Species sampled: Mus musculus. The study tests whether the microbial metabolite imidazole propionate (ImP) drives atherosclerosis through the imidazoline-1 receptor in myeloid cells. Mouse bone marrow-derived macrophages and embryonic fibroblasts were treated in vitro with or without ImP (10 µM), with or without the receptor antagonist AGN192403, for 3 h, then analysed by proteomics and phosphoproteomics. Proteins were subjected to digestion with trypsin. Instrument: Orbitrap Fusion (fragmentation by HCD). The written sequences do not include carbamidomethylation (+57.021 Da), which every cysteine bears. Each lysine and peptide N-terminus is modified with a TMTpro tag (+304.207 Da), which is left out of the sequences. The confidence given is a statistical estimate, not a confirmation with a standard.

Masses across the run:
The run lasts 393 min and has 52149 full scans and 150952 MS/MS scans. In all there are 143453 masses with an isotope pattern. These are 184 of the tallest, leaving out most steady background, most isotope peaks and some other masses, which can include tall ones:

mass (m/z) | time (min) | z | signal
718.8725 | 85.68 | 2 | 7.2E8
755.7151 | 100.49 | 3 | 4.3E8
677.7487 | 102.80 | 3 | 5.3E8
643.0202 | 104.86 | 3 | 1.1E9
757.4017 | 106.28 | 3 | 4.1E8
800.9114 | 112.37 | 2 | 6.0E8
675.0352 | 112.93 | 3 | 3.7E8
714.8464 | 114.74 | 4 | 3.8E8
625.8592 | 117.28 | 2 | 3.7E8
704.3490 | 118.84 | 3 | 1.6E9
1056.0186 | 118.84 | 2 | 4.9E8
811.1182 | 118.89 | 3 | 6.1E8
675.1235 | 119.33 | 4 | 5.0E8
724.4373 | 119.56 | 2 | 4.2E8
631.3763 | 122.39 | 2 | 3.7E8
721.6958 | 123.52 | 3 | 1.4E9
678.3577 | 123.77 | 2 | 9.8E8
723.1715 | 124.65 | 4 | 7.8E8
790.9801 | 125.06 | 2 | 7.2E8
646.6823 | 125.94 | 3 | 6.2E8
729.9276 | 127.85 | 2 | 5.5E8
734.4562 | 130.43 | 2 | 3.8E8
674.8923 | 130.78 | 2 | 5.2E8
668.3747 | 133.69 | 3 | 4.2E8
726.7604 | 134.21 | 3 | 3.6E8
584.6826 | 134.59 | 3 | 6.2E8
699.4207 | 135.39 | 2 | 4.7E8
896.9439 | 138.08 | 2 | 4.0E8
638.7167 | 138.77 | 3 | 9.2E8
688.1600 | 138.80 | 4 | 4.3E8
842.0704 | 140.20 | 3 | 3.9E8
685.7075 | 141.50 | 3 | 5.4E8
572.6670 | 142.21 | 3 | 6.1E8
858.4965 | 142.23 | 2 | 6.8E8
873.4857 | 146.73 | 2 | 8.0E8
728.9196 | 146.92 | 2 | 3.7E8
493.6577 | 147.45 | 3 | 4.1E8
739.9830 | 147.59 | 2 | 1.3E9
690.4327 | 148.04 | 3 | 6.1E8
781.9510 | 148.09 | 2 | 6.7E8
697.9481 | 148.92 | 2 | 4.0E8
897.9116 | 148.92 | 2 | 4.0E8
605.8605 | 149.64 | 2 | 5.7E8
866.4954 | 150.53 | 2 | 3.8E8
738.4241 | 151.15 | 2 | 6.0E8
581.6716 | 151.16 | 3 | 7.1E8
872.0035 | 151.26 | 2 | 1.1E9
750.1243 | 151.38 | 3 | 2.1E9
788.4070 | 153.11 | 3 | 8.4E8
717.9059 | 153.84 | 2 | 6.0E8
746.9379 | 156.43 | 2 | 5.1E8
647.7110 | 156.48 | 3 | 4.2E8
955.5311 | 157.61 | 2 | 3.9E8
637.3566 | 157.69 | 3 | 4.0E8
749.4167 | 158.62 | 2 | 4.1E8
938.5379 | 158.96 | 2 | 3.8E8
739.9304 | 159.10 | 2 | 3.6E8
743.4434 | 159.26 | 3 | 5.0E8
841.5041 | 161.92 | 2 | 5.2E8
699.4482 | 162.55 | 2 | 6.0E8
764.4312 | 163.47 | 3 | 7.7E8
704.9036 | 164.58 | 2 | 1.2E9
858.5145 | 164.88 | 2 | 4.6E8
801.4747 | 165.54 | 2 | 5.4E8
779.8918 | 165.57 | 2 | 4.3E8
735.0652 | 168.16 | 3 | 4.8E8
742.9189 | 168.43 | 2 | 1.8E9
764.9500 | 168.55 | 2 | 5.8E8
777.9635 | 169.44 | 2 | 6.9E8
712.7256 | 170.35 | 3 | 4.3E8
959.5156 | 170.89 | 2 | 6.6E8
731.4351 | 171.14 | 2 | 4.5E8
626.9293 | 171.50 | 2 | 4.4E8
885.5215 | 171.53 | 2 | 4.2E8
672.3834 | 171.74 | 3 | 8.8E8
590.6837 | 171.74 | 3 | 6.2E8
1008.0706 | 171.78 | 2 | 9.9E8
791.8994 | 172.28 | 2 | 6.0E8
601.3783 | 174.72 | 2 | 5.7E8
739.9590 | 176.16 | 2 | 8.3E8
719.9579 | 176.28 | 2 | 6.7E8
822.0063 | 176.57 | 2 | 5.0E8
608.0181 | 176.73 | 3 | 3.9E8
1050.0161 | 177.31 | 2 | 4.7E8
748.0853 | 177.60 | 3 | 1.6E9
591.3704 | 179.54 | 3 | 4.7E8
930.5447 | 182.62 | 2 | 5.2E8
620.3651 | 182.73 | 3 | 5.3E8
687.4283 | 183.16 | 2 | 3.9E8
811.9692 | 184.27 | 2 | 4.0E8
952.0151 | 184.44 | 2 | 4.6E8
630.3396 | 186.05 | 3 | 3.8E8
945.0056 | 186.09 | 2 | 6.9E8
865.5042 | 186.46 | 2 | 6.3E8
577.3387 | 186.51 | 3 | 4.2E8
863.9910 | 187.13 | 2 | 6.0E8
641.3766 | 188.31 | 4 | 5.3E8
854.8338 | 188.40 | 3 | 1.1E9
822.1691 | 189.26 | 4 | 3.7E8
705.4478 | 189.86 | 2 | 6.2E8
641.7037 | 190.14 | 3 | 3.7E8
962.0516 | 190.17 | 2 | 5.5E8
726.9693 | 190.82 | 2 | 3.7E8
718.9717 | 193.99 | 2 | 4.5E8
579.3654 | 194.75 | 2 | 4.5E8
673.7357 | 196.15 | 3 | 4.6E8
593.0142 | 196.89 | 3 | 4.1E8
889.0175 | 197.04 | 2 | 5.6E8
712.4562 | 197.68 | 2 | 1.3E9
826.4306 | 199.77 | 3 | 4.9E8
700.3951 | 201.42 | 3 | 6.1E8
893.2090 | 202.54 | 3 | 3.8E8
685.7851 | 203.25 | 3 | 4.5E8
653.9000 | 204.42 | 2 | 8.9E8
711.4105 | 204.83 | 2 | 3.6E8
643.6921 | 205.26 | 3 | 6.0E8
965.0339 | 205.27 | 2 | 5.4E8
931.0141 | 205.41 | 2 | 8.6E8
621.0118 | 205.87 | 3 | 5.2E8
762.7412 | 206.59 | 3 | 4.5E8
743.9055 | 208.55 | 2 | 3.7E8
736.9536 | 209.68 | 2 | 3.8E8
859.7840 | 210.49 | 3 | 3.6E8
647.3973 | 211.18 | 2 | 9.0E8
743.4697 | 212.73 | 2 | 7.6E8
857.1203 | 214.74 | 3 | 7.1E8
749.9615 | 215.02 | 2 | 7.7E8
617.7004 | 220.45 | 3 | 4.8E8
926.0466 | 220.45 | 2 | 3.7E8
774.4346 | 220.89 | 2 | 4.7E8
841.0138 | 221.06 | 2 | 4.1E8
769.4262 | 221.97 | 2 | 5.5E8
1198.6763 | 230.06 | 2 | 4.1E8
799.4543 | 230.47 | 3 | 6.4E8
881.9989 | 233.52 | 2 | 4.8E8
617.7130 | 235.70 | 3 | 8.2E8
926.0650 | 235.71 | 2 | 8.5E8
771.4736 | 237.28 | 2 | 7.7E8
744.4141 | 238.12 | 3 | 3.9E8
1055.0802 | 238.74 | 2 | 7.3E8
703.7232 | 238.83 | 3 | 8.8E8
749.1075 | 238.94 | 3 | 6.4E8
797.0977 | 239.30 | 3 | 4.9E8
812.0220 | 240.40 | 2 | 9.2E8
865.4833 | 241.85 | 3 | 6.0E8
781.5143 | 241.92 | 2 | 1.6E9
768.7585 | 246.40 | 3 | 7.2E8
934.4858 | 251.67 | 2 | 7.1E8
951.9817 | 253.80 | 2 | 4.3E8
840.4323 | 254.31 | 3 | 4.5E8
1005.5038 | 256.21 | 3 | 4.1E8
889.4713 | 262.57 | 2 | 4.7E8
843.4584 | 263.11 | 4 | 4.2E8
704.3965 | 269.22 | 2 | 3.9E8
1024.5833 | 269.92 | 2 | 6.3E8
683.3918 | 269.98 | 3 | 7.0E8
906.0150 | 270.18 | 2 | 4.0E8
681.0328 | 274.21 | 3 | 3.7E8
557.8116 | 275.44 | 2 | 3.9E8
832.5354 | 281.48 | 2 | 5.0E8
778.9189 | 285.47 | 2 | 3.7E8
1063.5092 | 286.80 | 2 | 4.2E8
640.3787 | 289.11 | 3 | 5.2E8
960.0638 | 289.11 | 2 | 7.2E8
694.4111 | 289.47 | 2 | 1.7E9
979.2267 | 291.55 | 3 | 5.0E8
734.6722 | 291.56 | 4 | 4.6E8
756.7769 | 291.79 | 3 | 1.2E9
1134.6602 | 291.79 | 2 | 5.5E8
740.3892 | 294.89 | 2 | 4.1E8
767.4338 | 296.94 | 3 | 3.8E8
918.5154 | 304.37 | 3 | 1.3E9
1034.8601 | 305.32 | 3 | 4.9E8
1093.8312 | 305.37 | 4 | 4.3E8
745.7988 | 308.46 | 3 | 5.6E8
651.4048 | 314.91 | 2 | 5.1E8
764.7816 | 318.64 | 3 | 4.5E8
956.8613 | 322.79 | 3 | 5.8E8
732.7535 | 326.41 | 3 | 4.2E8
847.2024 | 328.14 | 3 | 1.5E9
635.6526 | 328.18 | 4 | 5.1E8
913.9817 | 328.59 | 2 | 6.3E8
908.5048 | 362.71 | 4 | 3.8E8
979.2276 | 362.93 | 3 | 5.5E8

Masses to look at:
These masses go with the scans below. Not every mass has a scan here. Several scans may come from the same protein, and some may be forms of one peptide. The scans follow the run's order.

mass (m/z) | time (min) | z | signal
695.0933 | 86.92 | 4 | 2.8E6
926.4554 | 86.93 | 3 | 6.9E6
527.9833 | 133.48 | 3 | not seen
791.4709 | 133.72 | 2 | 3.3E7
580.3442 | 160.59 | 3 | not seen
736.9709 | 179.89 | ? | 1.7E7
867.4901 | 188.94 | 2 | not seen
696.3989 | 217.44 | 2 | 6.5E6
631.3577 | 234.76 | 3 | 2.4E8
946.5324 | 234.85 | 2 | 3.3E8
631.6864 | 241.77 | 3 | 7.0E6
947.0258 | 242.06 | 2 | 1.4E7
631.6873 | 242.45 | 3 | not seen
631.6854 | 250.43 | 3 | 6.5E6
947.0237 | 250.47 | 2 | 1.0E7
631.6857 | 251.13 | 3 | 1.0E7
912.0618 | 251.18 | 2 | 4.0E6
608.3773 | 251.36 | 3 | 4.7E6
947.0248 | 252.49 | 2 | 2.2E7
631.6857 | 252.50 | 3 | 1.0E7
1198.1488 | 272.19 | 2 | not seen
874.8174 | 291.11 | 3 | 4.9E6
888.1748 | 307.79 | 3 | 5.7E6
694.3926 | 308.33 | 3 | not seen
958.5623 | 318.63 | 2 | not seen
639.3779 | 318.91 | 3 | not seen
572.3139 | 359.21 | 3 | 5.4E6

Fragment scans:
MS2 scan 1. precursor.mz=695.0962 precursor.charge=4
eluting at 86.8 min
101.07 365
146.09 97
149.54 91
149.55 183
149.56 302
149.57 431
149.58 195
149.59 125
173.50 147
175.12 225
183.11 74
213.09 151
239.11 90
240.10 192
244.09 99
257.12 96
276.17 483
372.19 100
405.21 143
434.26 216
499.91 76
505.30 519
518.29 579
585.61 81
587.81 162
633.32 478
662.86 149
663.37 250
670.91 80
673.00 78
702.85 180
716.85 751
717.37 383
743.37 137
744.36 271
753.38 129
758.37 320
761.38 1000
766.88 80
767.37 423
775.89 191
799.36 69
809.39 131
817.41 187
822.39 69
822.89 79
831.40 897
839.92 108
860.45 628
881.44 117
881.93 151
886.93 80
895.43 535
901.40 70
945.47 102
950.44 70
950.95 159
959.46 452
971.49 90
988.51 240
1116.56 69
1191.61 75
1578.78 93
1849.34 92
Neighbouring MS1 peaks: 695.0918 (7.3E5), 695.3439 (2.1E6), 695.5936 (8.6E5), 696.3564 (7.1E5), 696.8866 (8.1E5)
Sequences that fit:
1) EAPDTAEREETQQQVQDLETR [0.99]
From: Homer protein homolog 3 (Homer3, Q99JP6)
Explained peaks:
- 175.12: y1
- 276.17: y2
- 405.21: y3
- 518.29: y4
- 633.32: y5
- 761.38: y6
- 860.45: y7
- 988.51: y8
- 1116.56: y9
- 758.37: y19^3
- 434.26: b1
- 505.30: b2
- 717.37: b4
- 587.81: b8^2
- 716.85: b10^2
- 767.37: b11^2
- 831.40: b12^2
- 895.43: b13^2
- 959.46: b14^2
- 743.37: y6-18
- 744.36: y6-17
- 372.19: y6-18^2
- 971.49: y8-17
- 822.39: b12-18^2
- 822.89: b12-17^2
- 950.95: b14-17^2
- 213.09: PD internal
- 244.09: QD internal
- 257.12: QQ internal
- 101.07: Q immonium

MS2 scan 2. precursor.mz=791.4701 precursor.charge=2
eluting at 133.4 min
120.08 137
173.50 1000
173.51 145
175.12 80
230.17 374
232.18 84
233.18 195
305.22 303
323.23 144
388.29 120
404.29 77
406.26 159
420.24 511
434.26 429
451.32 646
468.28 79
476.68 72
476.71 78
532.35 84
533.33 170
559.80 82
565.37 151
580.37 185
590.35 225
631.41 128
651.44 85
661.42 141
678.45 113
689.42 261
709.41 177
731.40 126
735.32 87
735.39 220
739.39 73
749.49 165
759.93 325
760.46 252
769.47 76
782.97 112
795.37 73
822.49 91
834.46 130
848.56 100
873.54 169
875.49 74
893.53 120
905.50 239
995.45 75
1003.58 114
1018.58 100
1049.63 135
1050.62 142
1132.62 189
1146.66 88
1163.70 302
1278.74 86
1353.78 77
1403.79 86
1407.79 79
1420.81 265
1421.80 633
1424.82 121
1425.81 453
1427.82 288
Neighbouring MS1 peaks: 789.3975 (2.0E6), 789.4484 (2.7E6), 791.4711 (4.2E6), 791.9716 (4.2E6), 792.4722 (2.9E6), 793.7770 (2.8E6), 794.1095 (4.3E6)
Sequences that fit:
1) EVGVALQ[Deamidated]EK [0.99]
From: Aldo-keto reductase family 1 member B1 (Akr1b1, P45376)
Explained peaks:
- 451.32: y1
- 580.37: y2
- 709.41: y3
- 822.49: y4
- 893.53: y5
- 1049.63: y7
- 434.26: b1
- 533.33: b2
- 590.35: b3
- 689.42: b4
- 760.46: b5
- 873.54: b6
- 406.26: a1
- 661.42: a4
- 305.22: whole tag
- 1050.62: y7 iso1

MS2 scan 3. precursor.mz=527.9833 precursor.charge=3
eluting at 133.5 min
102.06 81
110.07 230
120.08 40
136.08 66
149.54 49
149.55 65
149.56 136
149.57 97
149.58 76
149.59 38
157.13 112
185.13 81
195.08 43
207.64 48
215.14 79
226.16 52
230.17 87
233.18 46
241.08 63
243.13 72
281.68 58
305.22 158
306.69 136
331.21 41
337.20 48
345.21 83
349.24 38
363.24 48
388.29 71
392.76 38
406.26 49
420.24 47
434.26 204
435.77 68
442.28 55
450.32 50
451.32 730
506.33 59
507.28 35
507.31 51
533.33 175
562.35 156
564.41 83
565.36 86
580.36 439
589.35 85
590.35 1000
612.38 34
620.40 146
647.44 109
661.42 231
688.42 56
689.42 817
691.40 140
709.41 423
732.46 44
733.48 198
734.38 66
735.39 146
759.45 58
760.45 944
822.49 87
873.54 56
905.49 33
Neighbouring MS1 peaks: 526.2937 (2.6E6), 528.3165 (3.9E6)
Same neutral mass as scan 2, in a different charge state and at about the same time. The peaks in common include that scan's b3, b4, b5, b6, y1, y2, y3 and y4.
Sequences that fit:
1) EVGVALQ[Deamidated]EK [0.99]
From: Aldo-keto reductase family 1 member B1 (Akr1b1, P45376)
Explained peaks:
- 451.32: y1
- 226.16: y1^2
- 580.36: y2
- 709.41: y3
- 822.49: y4
- 434.26: b1
- 533.33: b2
- 590.35: b3
- 689.42: b4
- 760.45: b5
- 873.54: b6
- 281.68: y2-18^2
- 691.40: y3-18
- 406.26: a1
- 562.35: a3
- 661.42: a4
- 732.46: a5
- 157.13: AL-28 internal
- 185.13: AL internal
- 215.14: LQ[Deamidated]-28 internal
- 243.13: LQ[Deamidated] internal
- 102.06: E immonium
- 305.22: whole tag

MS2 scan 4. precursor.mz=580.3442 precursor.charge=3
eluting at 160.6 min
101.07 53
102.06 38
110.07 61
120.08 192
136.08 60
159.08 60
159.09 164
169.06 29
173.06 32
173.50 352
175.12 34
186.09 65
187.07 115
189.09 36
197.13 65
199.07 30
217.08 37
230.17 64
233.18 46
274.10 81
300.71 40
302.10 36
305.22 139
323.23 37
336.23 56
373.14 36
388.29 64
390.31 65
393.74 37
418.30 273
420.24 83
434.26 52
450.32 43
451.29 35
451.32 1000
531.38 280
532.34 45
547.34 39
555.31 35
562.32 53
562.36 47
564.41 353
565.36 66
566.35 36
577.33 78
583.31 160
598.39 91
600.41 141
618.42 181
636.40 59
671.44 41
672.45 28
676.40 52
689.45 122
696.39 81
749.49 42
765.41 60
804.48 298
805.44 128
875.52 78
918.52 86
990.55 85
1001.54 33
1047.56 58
Sequences that fit:
1) LLSADADGQIK [0.99]
From: Mediator of RNA polymerase II transcription subunit 16 (Med16, Q6PGF3)
Explained peaks:
- 451.32: y1
- 564.41: y2
- 749.49: y4
- 418.30: b1
- 531.38: b2
- 618.42: b3
- 689.45: b4
- 804.48: b5
- 875.52: b6
- 990.55: b7
- 1047.56: b8
- 918.52: y6-17
- 600.41: b3-18
- 671.44: b4-18
- 390.31: a1
- 159.08: SA internal
- 173.06: DG internal
- 186.09: GQ internal
- 187.07: AD internal
- 274.10: SAD internal
- 302.10: DAD internal
- 373.14: ADAD internal
- 101.07: Q immonium
- 305.22: whole tag
Apparently also in the isolation window: GASGVELWANK/3 at m/z 580.67, with y2 565.36, b4 577.33, y3 636.40, b5 676.40, b6 805.44

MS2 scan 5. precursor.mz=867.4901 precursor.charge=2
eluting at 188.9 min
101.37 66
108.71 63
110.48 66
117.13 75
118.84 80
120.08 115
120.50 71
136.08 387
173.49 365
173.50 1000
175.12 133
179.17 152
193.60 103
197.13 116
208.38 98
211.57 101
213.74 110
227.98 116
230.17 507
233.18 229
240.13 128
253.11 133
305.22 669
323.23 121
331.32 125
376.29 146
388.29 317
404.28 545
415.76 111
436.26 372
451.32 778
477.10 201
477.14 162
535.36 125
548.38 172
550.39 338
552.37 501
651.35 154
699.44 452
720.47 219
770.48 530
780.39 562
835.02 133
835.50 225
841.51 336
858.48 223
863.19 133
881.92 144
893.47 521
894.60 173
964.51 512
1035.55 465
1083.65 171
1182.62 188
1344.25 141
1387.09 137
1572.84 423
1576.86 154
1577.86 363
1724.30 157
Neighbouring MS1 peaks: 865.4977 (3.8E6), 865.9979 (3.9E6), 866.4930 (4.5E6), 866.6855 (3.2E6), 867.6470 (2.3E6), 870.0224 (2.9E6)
Sequences that fit:
1) MNTELAAFTK [0.99]
From: Protein S100-A11 (S100a11, P50543)
Explained peaks:
- 451.32: y1
- 552.37: y2
- 699.44: y3
- 770.48: y4
- 841.51: y5
- 1083.65: y7
- 436.26: b1
- 651.35: b3
- 780.39: b4
- 893.47: b5
- 964.51: b6
- 1035.55: b7
- 1182.62: b8
- 858.48: parent-18^2
- 120.08: F immonium
- 305.22: whole tag

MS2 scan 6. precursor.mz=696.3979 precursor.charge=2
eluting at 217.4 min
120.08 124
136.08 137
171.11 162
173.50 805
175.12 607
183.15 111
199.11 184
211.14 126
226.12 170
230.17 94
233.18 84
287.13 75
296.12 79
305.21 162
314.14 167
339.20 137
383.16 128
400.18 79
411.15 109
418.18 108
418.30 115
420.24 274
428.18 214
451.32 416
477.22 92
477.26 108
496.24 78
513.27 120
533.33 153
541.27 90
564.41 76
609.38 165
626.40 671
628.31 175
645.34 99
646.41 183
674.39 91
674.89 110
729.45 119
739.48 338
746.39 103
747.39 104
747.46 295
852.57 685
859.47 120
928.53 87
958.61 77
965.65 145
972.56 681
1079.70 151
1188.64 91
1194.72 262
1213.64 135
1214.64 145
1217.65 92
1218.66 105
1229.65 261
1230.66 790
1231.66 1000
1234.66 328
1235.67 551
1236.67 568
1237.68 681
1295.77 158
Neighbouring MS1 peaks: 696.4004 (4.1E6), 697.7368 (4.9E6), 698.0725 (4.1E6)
Sequences that fit:
1) DLLTPLMER [0.99]
From: Exportin-T (Xpot, Q9CRT8)
Explained peaks:
- 175.12: y1
- 645.34: y5
- 746.39: y6
- 859.47: y7
- 972.56: y8
- 420.24: b1
- 533.33: b2
- 646.41: b3
- 747.46: b4
- 287.13: y2-17
- 418.18: y3-17
- 628.31: y5-17
- 729.45: b4-18
- 305.21: whole tag

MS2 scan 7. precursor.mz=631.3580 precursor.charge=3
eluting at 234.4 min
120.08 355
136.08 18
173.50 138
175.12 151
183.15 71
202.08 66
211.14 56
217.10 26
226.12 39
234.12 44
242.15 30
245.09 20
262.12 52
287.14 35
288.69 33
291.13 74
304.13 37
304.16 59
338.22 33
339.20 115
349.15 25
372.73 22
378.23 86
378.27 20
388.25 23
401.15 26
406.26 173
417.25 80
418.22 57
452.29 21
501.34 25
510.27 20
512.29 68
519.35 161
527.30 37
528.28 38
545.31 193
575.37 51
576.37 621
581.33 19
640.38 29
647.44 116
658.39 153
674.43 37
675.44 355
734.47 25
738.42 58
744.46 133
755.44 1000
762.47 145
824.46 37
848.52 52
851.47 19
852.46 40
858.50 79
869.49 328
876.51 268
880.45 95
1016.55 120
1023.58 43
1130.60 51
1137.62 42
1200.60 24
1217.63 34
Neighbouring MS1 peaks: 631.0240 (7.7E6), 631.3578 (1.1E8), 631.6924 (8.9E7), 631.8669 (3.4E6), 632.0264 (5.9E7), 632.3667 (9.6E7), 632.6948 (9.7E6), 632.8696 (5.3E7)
Sequences that fit:
1) TIGVSNFNPLQIER [0.99]
From: Aldo-keto reductase family 1 member B1 (Akr1b1, P45376)
Explained peaks:
- 175.12: y1
- 304.16: y2
- 417.25: y3
- 545.31: y4
- 658.39: y5
- 755.44: y6
- 378.23: y6^2
- 869.49: y7
- 1016.55: y8
- 1130.60: y9
- 1217.63: y10
- 406.26: b1
- 519.35: b2
- 576.37: b3
- 675.44: b4
- 762.47: b5
- 876.51: b6
- 1023.58: b7
- 1137.62: b8
- 287.14: y2-17
- 527.30: y4-18
- 528.28: y4-17
- 640.38: y5-18
- 738.42: y6-17
- 851.47: y7-18
- 852.46: y7-17
- 1200.60: y10-17
- 501.34: b2-18
- 744.46: b5-18
- 858.50: b6-18
- 378.27: a1
- 647.44: a4
- 734.47: a5
- 848.52: a6
- 183.15: PL-28 internal
- 202.08: SN internal
- 211.14: PL internal
- 234.12: NF-28 internal
- 242.15: LQ internal
- 262.12: NF internal
- 339.20: PLQ internal
- 349.15: SNF internal
- 452.29: PLQI internal
- 581.33: PLQIE internal
- 120.08: F immonium

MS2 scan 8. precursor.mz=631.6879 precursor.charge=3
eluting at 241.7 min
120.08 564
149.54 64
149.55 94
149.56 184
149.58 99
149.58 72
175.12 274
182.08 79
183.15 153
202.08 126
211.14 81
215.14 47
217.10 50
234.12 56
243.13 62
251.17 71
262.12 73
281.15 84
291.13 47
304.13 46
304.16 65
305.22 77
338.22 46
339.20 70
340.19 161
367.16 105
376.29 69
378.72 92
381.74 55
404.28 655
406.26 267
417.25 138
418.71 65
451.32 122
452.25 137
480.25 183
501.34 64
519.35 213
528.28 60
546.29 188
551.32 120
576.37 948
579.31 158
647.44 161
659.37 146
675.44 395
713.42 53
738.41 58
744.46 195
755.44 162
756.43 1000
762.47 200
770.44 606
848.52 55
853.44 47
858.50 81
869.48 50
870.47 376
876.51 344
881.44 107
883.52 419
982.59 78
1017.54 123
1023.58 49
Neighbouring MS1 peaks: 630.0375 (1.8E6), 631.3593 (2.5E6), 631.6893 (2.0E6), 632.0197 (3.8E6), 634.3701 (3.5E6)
Against scan 7, this peptide measures about 0.99 Da heavier. Recurring here: that scan's b3, b4, b5, b6, b7, y1, y2 and y3. Moved by the same mass, divided by the ion's charge: that scan's y4 to 546.29, y5 to 659.37, y6 to 756.43, y6^2 to 378.72, y7 to 870.47.
Sequences that fit:
1) TIGVSNFNPLQ[Deamidated]IER [0.99]
From: Aldo-keto reductase family 1 member B1 (Akr1b1, P45376)
Explained peaks:
- 175.12: y1
- 304.16: y2
- 417.25: y3
- 546.29: y4
- 659.37: y5
- 756.43: y6
- 378.72: y6^2
- 870.47: y7
- 1017.54: y8
- 406.26: b1
- 519.35: b2
- 576.37: b3
- 675.44: b4
- 762.47: b5
- 876.51: b6
- 1023.58: b7
- 528.28: y4-18
- 738.41: y6-18
- 853.44: y7-17
- 501.34: b2-18
- 744.46: b5-18
- 858.50: b6-18
- 647.44: a4
- 848.52: a6
- 183.15: PL-28 internal
- 202.08: SN internal
- 211.14: PL internal
- 215.14: LQ[Deamidated]-28 internal
- 234.12: NF-28 internal
- 243.13: LQ[Deamidated] internal
- 262.12: NF internal
- 340.19: PLQ[Deamidated] internal
- 120.08: F immonium
- 305.22: whole tag

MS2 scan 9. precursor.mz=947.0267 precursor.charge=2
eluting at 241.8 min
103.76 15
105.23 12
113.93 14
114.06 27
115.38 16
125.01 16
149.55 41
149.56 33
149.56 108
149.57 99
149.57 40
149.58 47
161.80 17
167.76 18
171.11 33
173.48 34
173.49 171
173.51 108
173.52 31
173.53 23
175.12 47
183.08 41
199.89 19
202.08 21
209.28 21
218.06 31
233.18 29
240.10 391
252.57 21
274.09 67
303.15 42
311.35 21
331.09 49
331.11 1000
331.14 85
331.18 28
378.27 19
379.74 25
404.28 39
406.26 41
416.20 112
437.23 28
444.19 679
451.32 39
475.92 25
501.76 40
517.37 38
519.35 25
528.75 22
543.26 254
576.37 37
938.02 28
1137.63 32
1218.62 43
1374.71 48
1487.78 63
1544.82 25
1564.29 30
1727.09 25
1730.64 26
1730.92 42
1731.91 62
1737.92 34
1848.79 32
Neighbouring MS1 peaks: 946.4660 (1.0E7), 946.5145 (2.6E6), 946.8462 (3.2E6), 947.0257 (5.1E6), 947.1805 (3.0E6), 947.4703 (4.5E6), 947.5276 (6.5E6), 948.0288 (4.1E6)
Same neutral mass as scan 8, at another charge and at about the same time. The peaks in common include scan 8's b1, b2, b3 and y1.
Sequences that fit:
1) TIGVSNFNPLQ[Deamidated]IER [0.60]
From: Aldo-keto reductase family 1 member B1 (Akr1b1, P45376), if the peptide is right
Explained peaks:
- 175.12: y1
- 1218.62: y10
- 1374.71: y12
- 406.26: b1
- 519.35: b2
- 576.37: b3
- 1137.63: b8
- 378.27: a1
- 938.02: parent-18^2

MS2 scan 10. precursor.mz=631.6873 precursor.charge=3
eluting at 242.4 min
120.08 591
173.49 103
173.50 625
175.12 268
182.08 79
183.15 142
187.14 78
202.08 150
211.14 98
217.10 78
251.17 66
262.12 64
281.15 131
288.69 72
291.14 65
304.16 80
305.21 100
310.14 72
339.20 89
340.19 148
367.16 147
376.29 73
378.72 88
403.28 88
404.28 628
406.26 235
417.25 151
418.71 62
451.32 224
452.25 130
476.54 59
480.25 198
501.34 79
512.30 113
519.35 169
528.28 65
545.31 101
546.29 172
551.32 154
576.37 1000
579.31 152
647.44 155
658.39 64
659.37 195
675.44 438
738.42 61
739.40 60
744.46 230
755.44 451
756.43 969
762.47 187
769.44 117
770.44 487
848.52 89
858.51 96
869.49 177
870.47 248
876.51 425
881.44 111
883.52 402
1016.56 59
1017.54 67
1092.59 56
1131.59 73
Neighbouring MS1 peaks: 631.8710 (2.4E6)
The same precursor as scan 8. Shared peaks include scan 8's y2, y3, y4, y5, y6, y6^2, y7 and y8.
Sequences that fit:
1) TIGVSNFNPLQ[Deamidated]IER [0.95]
From: Aldo-keto reductase family 1 member B1 (Akr1b1, P45376)
Explained peaks:
- 175.12: y1
- 304.16: y2
- 417.25: y3
- 546.29: y4
- 659.37: y5
- 756.43: y6
- 378.72: y6^2
- 870.47: y7
- 1017.54: y8
- 1131.59: y9
- 406.26: b1
- 519.35: b2
- 576.37: b3
- 675.44: b4
- 762.47: b5
- 876.51: b6
- 528.28: y4-18
- 738.42: y6-18
- 739.40: y6-17
- 501.34: b2-18
- 744.46: b5-18
- 858.51: b6-18
- 647.44: a4
- 848.52: a6
- 183.15: PL-28 internal
- 202.08: SN internal
- 211.14: PL internal
- 262.12: NF internal
- 340.19: PLQ[Deamidated] internal
- 120.08: F immonium
- 305.21: whole tag

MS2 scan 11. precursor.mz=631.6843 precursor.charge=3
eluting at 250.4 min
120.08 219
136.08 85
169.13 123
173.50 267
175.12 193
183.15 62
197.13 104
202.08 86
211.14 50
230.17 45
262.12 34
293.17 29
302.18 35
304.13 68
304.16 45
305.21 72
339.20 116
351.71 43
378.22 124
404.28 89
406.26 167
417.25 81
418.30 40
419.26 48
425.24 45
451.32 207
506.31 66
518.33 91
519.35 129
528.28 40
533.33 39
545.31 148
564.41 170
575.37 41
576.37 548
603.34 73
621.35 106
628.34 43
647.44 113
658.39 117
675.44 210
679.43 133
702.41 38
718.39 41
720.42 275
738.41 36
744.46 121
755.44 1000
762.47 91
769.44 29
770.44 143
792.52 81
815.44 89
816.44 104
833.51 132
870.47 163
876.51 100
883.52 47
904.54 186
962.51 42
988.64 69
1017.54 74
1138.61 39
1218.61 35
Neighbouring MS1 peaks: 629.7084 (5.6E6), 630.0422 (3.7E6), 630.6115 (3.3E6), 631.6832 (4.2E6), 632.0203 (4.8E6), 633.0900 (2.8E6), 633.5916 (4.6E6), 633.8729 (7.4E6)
Same precursor as scan 10, but 8 min later. A modification may sit on another residue here, which would move the fragments between the two sites. Shared peaks include scan 10's b4, b5, b6, y1, y2, y3, y7 and y8.
Sequences that fit:
1) TIGVSNFN[Deamidated]PLQIER [0.99]
From: Aldo-keto reductase family 1 member B1 (Akr1b1, P45376)
Explained peaks:
- 175.12: y1
- 304.16: y2
- 417.25: y3
- 545.31: y4
- 658.39: y5
- 755.44: y6
- 378.22: y6^2
- 870.47: y7
- 1017.54: y8
- 1218.61: y10
- 406.26: b1
- 519.35: b2
- 576.37: b3
- 675.44: b4
- 762.47: b5
- 876.51: b6
- 1138.61: b8
- 528.28: y4-17
- 738.41: y6-17
- 744.46: b5-18
- 647.44: a4
- 183.15: PL-28 internal
- 202.08: SN internal
- 211.14: PL internal
- 262.12: NF internal
- 339.20: PLQ internal
- 120.08: F immonium
- 305.21: whole tag

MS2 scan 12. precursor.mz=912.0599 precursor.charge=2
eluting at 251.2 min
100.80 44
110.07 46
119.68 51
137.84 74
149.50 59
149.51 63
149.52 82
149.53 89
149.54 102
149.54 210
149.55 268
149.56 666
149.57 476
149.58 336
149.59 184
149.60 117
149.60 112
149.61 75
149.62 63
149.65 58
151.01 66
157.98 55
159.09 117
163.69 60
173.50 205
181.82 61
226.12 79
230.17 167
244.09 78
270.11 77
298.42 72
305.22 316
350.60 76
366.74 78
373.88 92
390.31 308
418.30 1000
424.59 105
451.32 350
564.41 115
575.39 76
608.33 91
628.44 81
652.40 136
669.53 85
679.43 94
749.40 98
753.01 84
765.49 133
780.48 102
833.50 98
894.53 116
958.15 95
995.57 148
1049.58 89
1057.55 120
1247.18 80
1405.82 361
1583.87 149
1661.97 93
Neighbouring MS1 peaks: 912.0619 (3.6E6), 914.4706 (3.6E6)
Sequences that fit:
1) LPISLTNTDLK [0.99]
From: Mediator of RNA polymerase II transcription subunit 16 (Med16, Q6PGF3)
Explained peaks:
- 451.32: y1
- 564.41: y2
- 679.43: y3
- 780.48: y4
- 894.53: y5
- 995.57: y6
- 1405.82: y10
- 418.30: b1
- 628.44: b3
- 390.31: a1
- 305.22: whole tag

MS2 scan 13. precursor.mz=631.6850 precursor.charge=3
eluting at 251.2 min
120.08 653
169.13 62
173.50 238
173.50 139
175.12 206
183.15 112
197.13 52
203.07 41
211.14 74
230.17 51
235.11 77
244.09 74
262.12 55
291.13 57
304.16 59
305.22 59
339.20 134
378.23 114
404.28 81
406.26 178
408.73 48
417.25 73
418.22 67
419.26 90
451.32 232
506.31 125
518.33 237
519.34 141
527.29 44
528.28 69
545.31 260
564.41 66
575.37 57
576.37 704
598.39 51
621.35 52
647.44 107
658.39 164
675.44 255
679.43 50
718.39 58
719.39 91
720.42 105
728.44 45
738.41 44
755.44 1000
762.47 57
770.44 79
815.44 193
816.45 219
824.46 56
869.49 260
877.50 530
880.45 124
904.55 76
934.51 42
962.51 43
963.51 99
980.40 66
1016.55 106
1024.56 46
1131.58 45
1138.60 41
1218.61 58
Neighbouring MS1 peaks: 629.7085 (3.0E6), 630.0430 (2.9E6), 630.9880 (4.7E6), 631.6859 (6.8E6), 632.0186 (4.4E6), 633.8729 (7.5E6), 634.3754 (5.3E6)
Same precursor as scan 11. A modification may sit on another residue here, which would move the fragments between the two sites. Shared peaks include scan 11's y1, y2, y3, y4, y5, y6, y6^2 and y10.
Sequences that fit:
1) TIGVSN[Deamidated]FNPLQIER [0.99]
From: Aldo-keto reductase family 1 member B1 (Akr1b1, P45376)
Explained peaks:
- 175.12: y1
- 304.16: y2
- 417.25: y3
- 545.31: y4
- 658.39: y5
- 755.44: y6
- 378.23: y6^2
- 869.49: y7
- 1016.55: y8
- 1131.58: y9
- 1218.61: y10
- 406.26: b1
- 519.34: b2
- 576.37: b3
- 675.44: b4
- 762.47: b5
- 877.50: b6
- 1024.56: b7
- 1138.60: b8
- 527.29: y4-18
- 528.28: y4-17
- 738.41: y6-17
- 647.44: a4
- 183.15: PL-28 internal
- 203.07: SN[Deamidated] internal
- 211.14: PL internal
- 262.12: FN internal
- 339.20: PLQ internal
- 120.08: F immonium
- 305.22: whole tag

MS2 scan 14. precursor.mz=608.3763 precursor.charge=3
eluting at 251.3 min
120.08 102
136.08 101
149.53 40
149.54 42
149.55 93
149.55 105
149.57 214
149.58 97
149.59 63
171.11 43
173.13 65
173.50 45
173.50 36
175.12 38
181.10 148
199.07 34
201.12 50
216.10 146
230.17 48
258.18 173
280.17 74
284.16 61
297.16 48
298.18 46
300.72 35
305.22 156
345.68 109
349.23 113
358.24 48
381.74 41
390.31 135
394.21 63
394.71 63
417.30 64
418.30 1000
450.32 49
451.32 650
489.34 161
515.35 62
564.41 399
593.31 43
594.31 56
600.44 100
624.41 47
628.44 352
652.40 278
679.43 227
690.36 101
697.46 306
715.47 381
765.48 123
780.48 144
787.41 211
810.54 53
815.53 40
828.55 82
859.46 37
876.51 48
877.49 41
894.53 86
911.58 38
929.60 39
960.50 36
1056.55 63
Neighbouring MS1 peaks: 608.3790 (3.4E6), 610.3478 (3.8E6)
The same neutral mass as scan 12, at another charge and at about the same time. The peaks in common include that scan's b1, b3, y1, y2, y3, y4 and y5.
Sequences that fit:
1) LPISLTNTDLK [0.99]
From: Mediator of RNA polymerase II transcription subunit 16 (Med16, Q6PGF3)
Explained peaks:
- 451.32: y1
- 564.41: y2
- 679.43: y3
- 780.48: y4
- 894.53: y5
- 418.30: b1
- 515.35: b2
- 628.44: b3
- 715.47: b4
- 828.55: b5
- 929.60: b6
- 381.74: y4-18^2
- 876.51: y5-18
- 877.49: y5-17
- 697.46: b4-18
- 810.54: b5-18
- 911.58: b6-18
- 390.31: a1
- 600.44: a3
- 173.13: IS-28 internal
- 201.12: IS internal
- 216.10: TN internal
- 280.17: PIS-18 internal
- 298.18: PIS internal
- 305.22: whole tag

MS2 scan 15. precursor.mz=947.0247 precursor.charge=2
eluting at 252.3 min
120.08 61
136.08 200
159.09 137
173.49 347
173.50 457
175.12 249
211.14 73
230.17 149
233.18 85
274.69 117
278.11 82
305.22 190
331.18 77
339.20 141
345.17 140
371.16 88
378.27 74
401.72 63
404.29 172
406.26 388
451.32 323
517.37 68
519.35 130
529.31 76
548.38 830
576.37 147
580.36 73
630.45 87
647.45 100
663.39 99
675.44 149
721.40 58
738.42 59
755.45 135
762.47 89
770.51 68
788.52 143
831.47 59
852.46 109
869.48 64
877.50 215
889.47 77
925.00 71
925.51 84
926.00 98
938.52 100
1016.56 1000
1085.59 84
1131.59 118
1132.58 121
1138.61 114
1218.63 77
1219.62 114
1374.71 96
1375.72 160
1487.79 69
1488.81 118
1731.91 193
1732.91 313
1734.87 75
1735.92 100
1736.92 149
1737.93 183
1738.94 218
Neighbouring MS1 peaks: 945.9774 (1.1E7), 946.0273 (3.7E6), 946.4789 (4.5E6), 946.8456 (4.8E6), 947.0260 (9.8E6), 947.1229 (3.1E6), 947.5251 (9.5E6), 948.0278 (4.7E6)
Same neutral mass as scan 13, at another charge. Shared peaks include scan 13's b5, b6, b8, y1, y6, y7, y8 and y9.
Sequences that fit:
1) TIGVSN[Deamidated]FNPLQIER [0.99]
From: Aldo-keto reductase family 1 member B1 (Akr1b1, P45376)
Explained peaks:
- 175.12: y1
- 755.45: y6
- 869.48: y7
- 1016.56: y8
- 1131.59: y9
- 1374.71: y12
- 1487.79: y13
- 406.26: b1
- 519.35: b2
- 576.37: b3
- 675.44: b4
- 762.47: b5
- 877.50: b6
- 1138.61: b8
- 738.42: y6-17
- 852.46: y7-17
- 378.27: a1
- 548.38: a3
- 647.45: a4
- 938.52: parent-17^2
- 211.14: PL internal
- 339.20: PLQ internal
- 120.08: F immonium
- 305.22: whole tag
- 1132.58: y9 iso1
- 1375.72: y12 iso1

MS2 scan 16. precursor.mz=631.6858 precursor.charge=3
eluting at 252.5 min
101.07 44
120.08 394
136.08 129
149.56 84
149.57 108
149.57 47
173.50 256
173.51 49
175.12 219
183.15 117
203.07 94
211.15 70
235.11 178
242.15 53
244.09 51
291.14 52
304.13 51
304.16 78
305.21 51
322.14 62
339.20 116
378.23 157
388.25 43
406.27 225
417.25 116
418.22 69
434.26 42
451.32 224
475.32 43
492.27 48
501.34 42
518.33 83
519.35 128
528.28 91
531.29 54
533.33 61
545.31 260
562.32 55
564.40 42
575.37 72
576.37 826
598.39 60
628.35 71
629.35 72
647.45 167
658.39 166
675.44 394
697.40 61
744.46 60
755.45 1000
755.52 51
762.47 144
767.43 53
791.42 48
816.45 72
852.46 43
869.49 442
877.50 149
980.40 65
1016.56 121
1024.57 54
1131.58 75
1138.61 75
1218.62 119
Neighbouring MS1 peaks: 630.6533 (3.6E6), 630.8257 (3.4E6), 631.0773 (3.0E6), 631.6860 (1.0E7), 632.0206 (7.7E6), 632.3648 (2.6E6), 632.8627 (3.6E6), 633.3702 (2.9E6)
The same neutral mass as scan 15, in a different charge state and at about the same time. Recurring here: that scan's b5, b6, b8, y1, y6, y7, y8 and y9.
Sequences that fit:
1) TIGVSN[Deamidated]FNPLQIER [0.99]
From: Aldo-keto reductase family 1 member B1 (Akr1b1, P45376)
Explained peaks:
- 175.12: y1
- 304.16: y2
- 417.25: y3
- 545.31: y4
- 658.39: y5
- 755.45: y6
- 378.23: y6^2
- 869.49: y7
- 1016.56: y8
- 1131.58: y9
- 1218.62: y10
- 406.27: b1
- 519.35: b2
- 576.37: b3
- 675.44: b4
- 762.47: b5
- 877.50: b6
- 1024.57: b7
- 1138.61: b8
- 528.28: y4-17
- 852.46: y7-17
- 501.34: b2-18
- 744.46: b5-18
- 647.45: a4
- 183.15: PL-28 internal
- 203.07: SN[Deamidated] internal
- 211.15: PL internal
- 242.15: LQ internal
- 339.20: PLQ internal
- 101.07: Q immonium
- 120.08: F immonium
- 305.21: whole tag

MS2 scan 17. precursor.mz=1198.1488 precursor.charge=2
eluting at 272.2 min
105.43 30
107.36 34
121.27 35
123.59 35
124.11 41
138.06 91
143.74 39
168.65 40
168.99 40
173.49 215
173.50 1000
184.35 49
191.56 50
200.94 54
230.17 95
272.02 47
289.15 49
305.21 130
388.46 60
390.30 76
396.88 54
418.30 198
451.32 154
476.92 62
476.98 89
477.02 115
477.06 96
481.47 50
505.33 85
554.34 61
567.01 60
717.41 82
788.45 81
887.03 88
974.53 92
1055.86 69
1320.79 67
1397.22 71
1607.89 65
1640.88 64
Sequences that fit:
1) ISPDAWQVCAEALAQK [0.90]
From: Exportin-T (Xpot, Q9CRT8)
Explained peaks:
- 451.32: y1
- 418.30: b1
- 505.33: b2
- 717.41: b4
- 788.45: b5
- 974.53: b6
- 390.30: a1
- 305.21: whole tag

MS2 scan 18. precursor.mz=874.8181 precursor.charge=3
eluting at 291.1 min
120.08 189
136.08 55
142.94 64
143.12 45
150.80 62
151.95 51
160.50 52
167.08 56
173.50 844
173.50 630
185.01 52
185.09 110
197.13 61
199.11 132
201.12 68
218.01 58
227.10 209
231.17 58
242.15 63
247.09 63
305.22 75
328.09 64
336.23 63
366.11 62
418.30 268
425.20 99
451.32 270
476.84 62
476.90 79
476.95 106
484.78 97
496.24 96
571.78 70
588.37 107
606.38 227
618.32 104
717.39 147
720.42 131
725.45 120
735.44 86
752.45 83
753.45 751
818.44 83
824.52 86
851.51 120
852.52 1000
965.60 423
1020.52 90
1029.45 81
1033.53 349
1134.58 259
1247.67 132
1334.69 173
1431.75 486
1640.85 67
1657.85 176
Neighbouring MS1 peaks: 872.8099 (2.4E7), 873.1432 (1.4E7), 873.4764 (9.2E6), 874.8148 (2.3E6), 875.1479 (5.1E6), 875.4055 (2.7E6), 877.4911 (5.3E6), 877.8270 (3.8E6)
Sequences that fit:
1) ITSFVIPEPSLTSQTVQEVSR [0.99]
From: Eukaryotic translation initiation factor 2D (Eif2d, Q61211)
Explained peaks:
- 618.32: y5
- 717.39: y6
- 818.44: y7
- 1033.53: y9
- 1134.58: y10
- 1247.67: y11
- 1334.69: y12
- 1431.75: y13
- 1657.85: y15
- 418.30: b1
- 606.38: b3
- 753.45: b4
- 852.52: b5
- 965.60: b6
- 588.37: b3-18
- 735.44: b4-18
- 725.45: a4
- 824.52: a5
- 167.08: PS-18 internal
- 185.09: PS internal
- 199.11: PE-28 internal
- 201.12: SL internal
- 227.10: PE internal
- 120.08: F immonium
- 305.22: whole tag

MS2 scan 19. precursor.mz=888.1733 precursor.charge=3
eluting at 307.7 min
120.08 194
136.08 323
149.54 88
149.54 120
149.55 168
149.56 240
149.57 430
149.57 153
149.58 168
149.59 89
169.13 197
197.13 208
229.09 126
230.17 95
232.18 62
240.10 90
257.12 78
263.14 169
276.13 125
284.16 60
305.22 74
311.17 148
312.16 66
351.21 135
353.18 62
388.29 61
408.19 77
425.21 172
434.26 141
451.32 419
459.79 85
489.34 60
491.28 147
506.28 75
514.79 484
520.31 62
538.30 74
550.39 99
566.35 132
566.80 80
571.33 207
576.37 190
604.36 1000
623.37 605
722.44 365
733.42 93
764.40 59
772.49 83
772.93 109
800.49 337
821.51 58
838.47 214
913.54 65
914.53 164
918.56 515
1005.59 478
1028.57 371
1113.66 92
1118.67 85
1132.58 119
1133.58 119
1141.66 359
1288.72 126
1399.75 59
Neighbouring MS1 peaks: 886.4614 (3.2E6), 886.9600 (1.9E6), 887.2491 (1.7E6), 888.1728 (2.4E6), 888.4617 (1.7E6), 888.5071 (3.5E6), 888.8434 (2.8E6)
Sequences that fit:
1) EGLPVNNIFQQISPVVGDK [0.99]
From: Mediator of RNA polymerase II transcription subunit 16 (Med16, Q6PGF3)
Explained peaks:
- 451.32: y1
- 566.35: y2
- 623.37: y3
- 722.44: y4
- 821.51: y5
- 918.56: y6
- 459.79: y6^2
- 1005.59: y7
- 1118.67: y8
- 434.26: b1
- 491.28: b2
- 604.36: b3
- 800.49: b5
- 914.53: b6
- 1028.57: b7
- 1141.66: b8
- 1288.72: b9
- 1399.75: b10-17
- 576.37: a3
- 772.49: a5
- 1113.66: a8
- 169.13: PV-28 internal
- 197.13: PV internal
- 229.09: NN internal
- 257.12: QQ internal
- 276.13: FQ internal
- 284.16: SPV internal
- 311.17: PVN internal
- 425.21: PVNN internal
- 538.30: PVNNI internal
- 120.08: F immonium
- 305.22: whole tag

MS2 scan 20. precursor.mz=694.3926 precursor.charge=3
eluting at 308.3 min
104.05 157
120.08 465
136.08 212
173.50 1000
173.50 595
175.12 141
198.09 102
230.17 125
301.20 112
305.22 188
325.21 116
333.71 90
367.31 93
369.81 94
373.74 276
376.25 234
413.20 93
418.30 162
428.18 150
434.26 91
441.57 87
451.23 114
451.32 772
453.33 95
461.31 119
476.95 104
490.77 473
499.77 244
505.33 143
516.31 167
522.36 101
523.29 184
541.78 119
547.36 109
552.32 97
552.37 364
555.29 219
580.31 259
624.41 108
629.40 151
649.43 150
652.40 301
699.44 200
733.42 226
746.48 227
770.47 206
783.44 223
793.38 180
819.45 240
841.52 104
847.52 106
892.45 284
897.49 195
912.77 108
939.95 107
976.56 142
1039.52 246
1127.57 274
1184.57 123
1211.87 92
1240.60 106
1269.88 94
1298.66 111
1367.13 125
Relative to scan 5, this peptide measures about 347.19 Da heavier. Shared peaks include scan 5's y1, y2, y3, y4 and y5. Shifted by that mass: scan 5's b1 to 783.44 (b4 here), b4 to 1127.57 (b7 here).
Sequences that fit:
1) LSFMNTELAAFTK [0.99]
From: Protein S100-A11 (S100a11, P50543)
Explained peaks:
- 451.32: y1
- 552.37: y2
- 699.44: y3
- 770.47: y4
- 841.52: y5
- 418.30: b1
- 505.33: b2
- 652.40: b3
- 783.44: b4
- 897.49: b5
- 1127.57: b7
- 624.41: a3
- 104.05: M immonium
- 120.08: F immonium
- 305.22: whole tag

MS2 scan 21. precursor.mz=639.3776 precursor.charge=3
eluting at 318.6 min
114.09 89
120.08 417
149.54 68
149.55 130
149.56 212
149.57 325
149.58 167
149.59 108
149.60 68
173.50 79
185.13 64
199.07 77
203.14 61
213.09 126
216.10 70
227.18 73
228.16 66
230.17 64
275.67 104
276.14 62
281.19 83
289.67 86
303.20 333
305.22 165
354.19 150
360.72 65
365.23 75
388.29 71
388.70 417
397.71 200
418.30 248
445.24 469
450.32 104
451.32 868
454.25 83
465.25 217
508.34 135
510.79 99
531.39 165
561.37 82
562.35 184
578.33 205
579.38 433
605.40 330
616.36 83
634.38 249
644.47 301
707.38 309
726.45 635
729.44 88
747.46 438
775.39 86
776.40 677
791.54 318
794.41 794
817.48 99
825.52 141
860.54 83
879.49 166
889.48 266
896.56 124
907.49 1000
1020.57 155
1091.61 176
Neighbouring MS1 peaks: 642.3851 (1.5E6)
Sequences that fit:
1) CIESLIAVFQK [0.99]
From: Protein S100-A11 (S100a11, P50543)
Explained peaks:
- 451.32: y1
- 579.38: y2
- 726.45: y3
- 825.52: y4
- 896.56: y5
- 465.25: b1
- 578.33: b2
- 707.38: b3
- 794.41: b4
- 907.49: b5
- 1020.57: b6
- 1091.61: b7
- 561.37: y2-18
- 562.35: y2-17
- 776.40: b4-18
- 889.48: b5-18
- 879.49: a5
- 185.13: IA internal
- 227.18: LI internal
- 276.14: FQ internal
- 120.08: F immonium
- 305.22: whole tag

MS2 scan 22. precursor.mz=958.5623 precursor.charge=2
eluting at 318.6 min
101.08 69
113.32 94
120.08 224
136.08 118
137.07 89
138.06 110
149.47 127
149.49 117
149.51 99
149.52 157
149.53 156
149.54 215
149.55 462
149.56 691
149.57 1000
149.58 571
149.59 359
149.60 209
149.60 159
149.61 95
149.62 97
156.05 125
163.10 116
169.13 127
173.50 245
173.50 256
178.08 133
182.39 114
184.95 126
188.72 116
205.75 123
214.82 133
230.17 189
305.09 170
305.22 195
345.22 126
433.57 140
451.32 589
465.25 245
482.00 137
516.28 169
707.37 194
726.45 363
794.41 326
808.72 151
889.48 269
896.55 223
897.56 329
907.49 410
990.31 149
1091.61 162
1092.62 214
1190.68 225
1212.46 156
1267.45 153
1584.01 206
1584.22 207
Same neutral mass as scan 21, at another charge and at about the same time. The peaks in common include that scan's b1, b3, b4, b5, b7, y1, y3 and y5.
Sequences that fit:
1) CIESLIAVFQK [0.99]
From: Protein S100-A11 (S100a11, P50543)
Explained peaks:
- 451.32: y1
- 726.45: y3
- 896.55: y5
- 465.25: b1
- 707.37: b3
- 794.41: b4
- 907.49: b5
- 1091.61: b7
- 1190.68: b8
- 889.48: b5-18
- 120.08: F immonium
- 305.22: whole tag
- 1092.62: b7 iso1

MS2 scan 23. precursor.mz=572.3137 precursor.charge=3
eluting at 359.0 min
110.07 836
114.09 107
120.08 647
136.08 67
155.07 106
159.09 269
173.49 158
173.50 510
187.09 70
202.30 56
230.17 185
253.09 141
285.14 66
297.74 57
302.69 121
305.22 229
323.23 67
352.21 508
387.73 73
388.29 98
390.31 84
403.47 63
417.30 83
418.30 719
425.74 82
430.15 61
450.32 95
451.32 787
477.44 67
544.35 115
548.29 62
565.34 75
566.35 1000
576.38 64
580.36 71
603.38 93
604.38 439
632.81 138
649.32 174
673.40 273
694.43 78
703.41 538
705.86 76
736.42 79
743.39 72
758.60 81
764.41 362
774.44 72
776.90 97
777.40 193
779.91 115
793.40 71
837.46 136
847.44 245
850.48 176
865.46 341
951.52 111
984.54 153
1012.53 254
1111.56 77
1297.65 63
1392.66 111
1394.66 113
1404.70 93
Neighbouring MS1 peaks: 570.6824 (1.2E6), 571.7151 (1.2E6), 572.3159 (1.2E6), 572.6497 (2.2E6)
Sequences that fit:
1) LWCTFHDK [0.99]
From: Aldo-keto reductase family 1 member B1 (Akr1b1, P45376)
Explained peaks:
- 451.32: y1
- 566.35: y2
- 703.41: y3
- 352.21: y3^2
- 850.48: y4
- 425.74: y4^2
- 951.52: y5
- 1111.56: y6
- 1297.65: y7
- 649.32: y7^2
- 418.30: b1
- 604.38: b2
- 764.41: b3
- 865.46: b4
- 1012.53: b5
- 632.81: b7^2
- 847.44: b4-18
- 390.31: a1
- 576.38: a2
- 736.42: a3
- 837.46: a4
- 984.54: a5
- 253.09: HD internal
- 285.14: FH internal
- 110.07: H immonium
- 120.08: F immonium
- 159.09: W immonium
- 305.22: whole tag

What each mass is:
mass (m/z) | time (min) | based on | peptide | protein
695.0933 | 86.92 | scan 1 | EAPDTAEREETQQQVQDLETR | Homer3
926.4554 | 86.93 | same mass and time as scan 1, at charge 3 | EAPDTAEREETQQQVQDLETR | Homer3
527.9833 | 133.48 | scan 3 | EVGVALQ[Deamidated]EK | Akr1b1
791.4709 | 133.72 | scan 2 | EVGVALQ[Deamidated]EK | Akr1b1
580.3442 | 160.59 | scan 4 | LLSADADGQIK | Med16
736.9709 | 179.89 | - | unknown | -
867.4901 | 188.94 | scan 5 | MNTELAAFTK | S100a11
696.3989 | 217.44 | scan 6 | DLLTPLMER | Xpot
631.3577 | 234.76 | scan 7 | TIGVSNFNPLQIER | Akr1b1
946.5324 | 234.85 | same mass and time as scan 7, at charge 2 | TIGVSNFNPLQIER | Akr1b1
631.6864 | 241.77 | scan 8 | TIGVSNFNPLQ[Deamidated]IER | Akr1b1
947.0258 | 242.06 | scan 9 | TIGVSNFNPLQ[Deamidated]IER (uncertain) | Akr1b1, if the peptide is right
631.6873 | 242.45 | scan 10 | TIGVSNFNPLQ[Deamidated]IER | Akr1b1
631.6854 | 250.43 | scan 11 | TIGVSNFN[Deamidated]PLQIER | Akr1b1
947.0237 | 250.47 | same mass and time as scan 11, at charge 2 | TIGVSNFN[Deamidated]PLQIER | Akr1b1
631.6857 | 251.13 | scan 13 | TIGVSN[Deamidated]FNPLQIER | Akr1b1
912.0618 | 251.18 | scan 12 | LPISLTNTDLK | Med16
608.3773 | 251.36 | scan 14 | LPISLTNTDLK | Med16
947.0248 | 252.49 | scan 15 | TIGVSN[Deamidated]FNPLQIER | Akr1b1
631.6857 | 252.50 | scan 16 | TIGVSN[Deamidated]FNPLQIER | Akr1b1
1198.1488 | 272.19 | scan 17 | ISPDAWQVCAEALAQK | Xpot
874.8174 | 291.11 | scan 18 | ITSFVIPEPSLTSQTVQEVSR | Eif2d
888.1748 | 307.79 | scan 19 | EGLPVNNIFQQISPVVGDK | Med16
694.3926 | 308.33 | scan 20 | LSFMNTELAAFTK | S100a11
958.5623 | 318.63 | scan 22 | CIESLIAVFQK | S100a11
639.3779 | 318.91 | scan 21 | CIESLIAVFQK | S100a11
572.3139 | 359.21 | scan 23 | LWCTFHDK | Akr1b1

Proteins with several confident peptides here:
- Scans 2, 3, 7, 8, 10, 11, 13, 15, 16 and 23: 3 peptides of Aldo-keto reductase family 1 member B1 (Akr1b1, P45376). These scans cover residues 54-62, 79-86 and 156-169 of its 316 residues. Scan 9 may belong here too.
- Scans 4, 12, 14 and 19: 3 peptides of Mediator of RNA polymerase II transcription subunit 16 (Med16, Q6PGF3). These scans cover residues 84-94, 302-320 and 347-357 of its 828 residues.
- Scans 5, 20, 21 and 22: 3 peptides of Protein S100-A11 (S100a11, P50543). These scans cover residues 8-18 and 35-47 of its 98 residues.
- Scans 6 and 17: 2 peptides of Exportin-T (Xpot, Q9CRT8). These scans cover residues 30-45 and 620-628 of its 963 residues.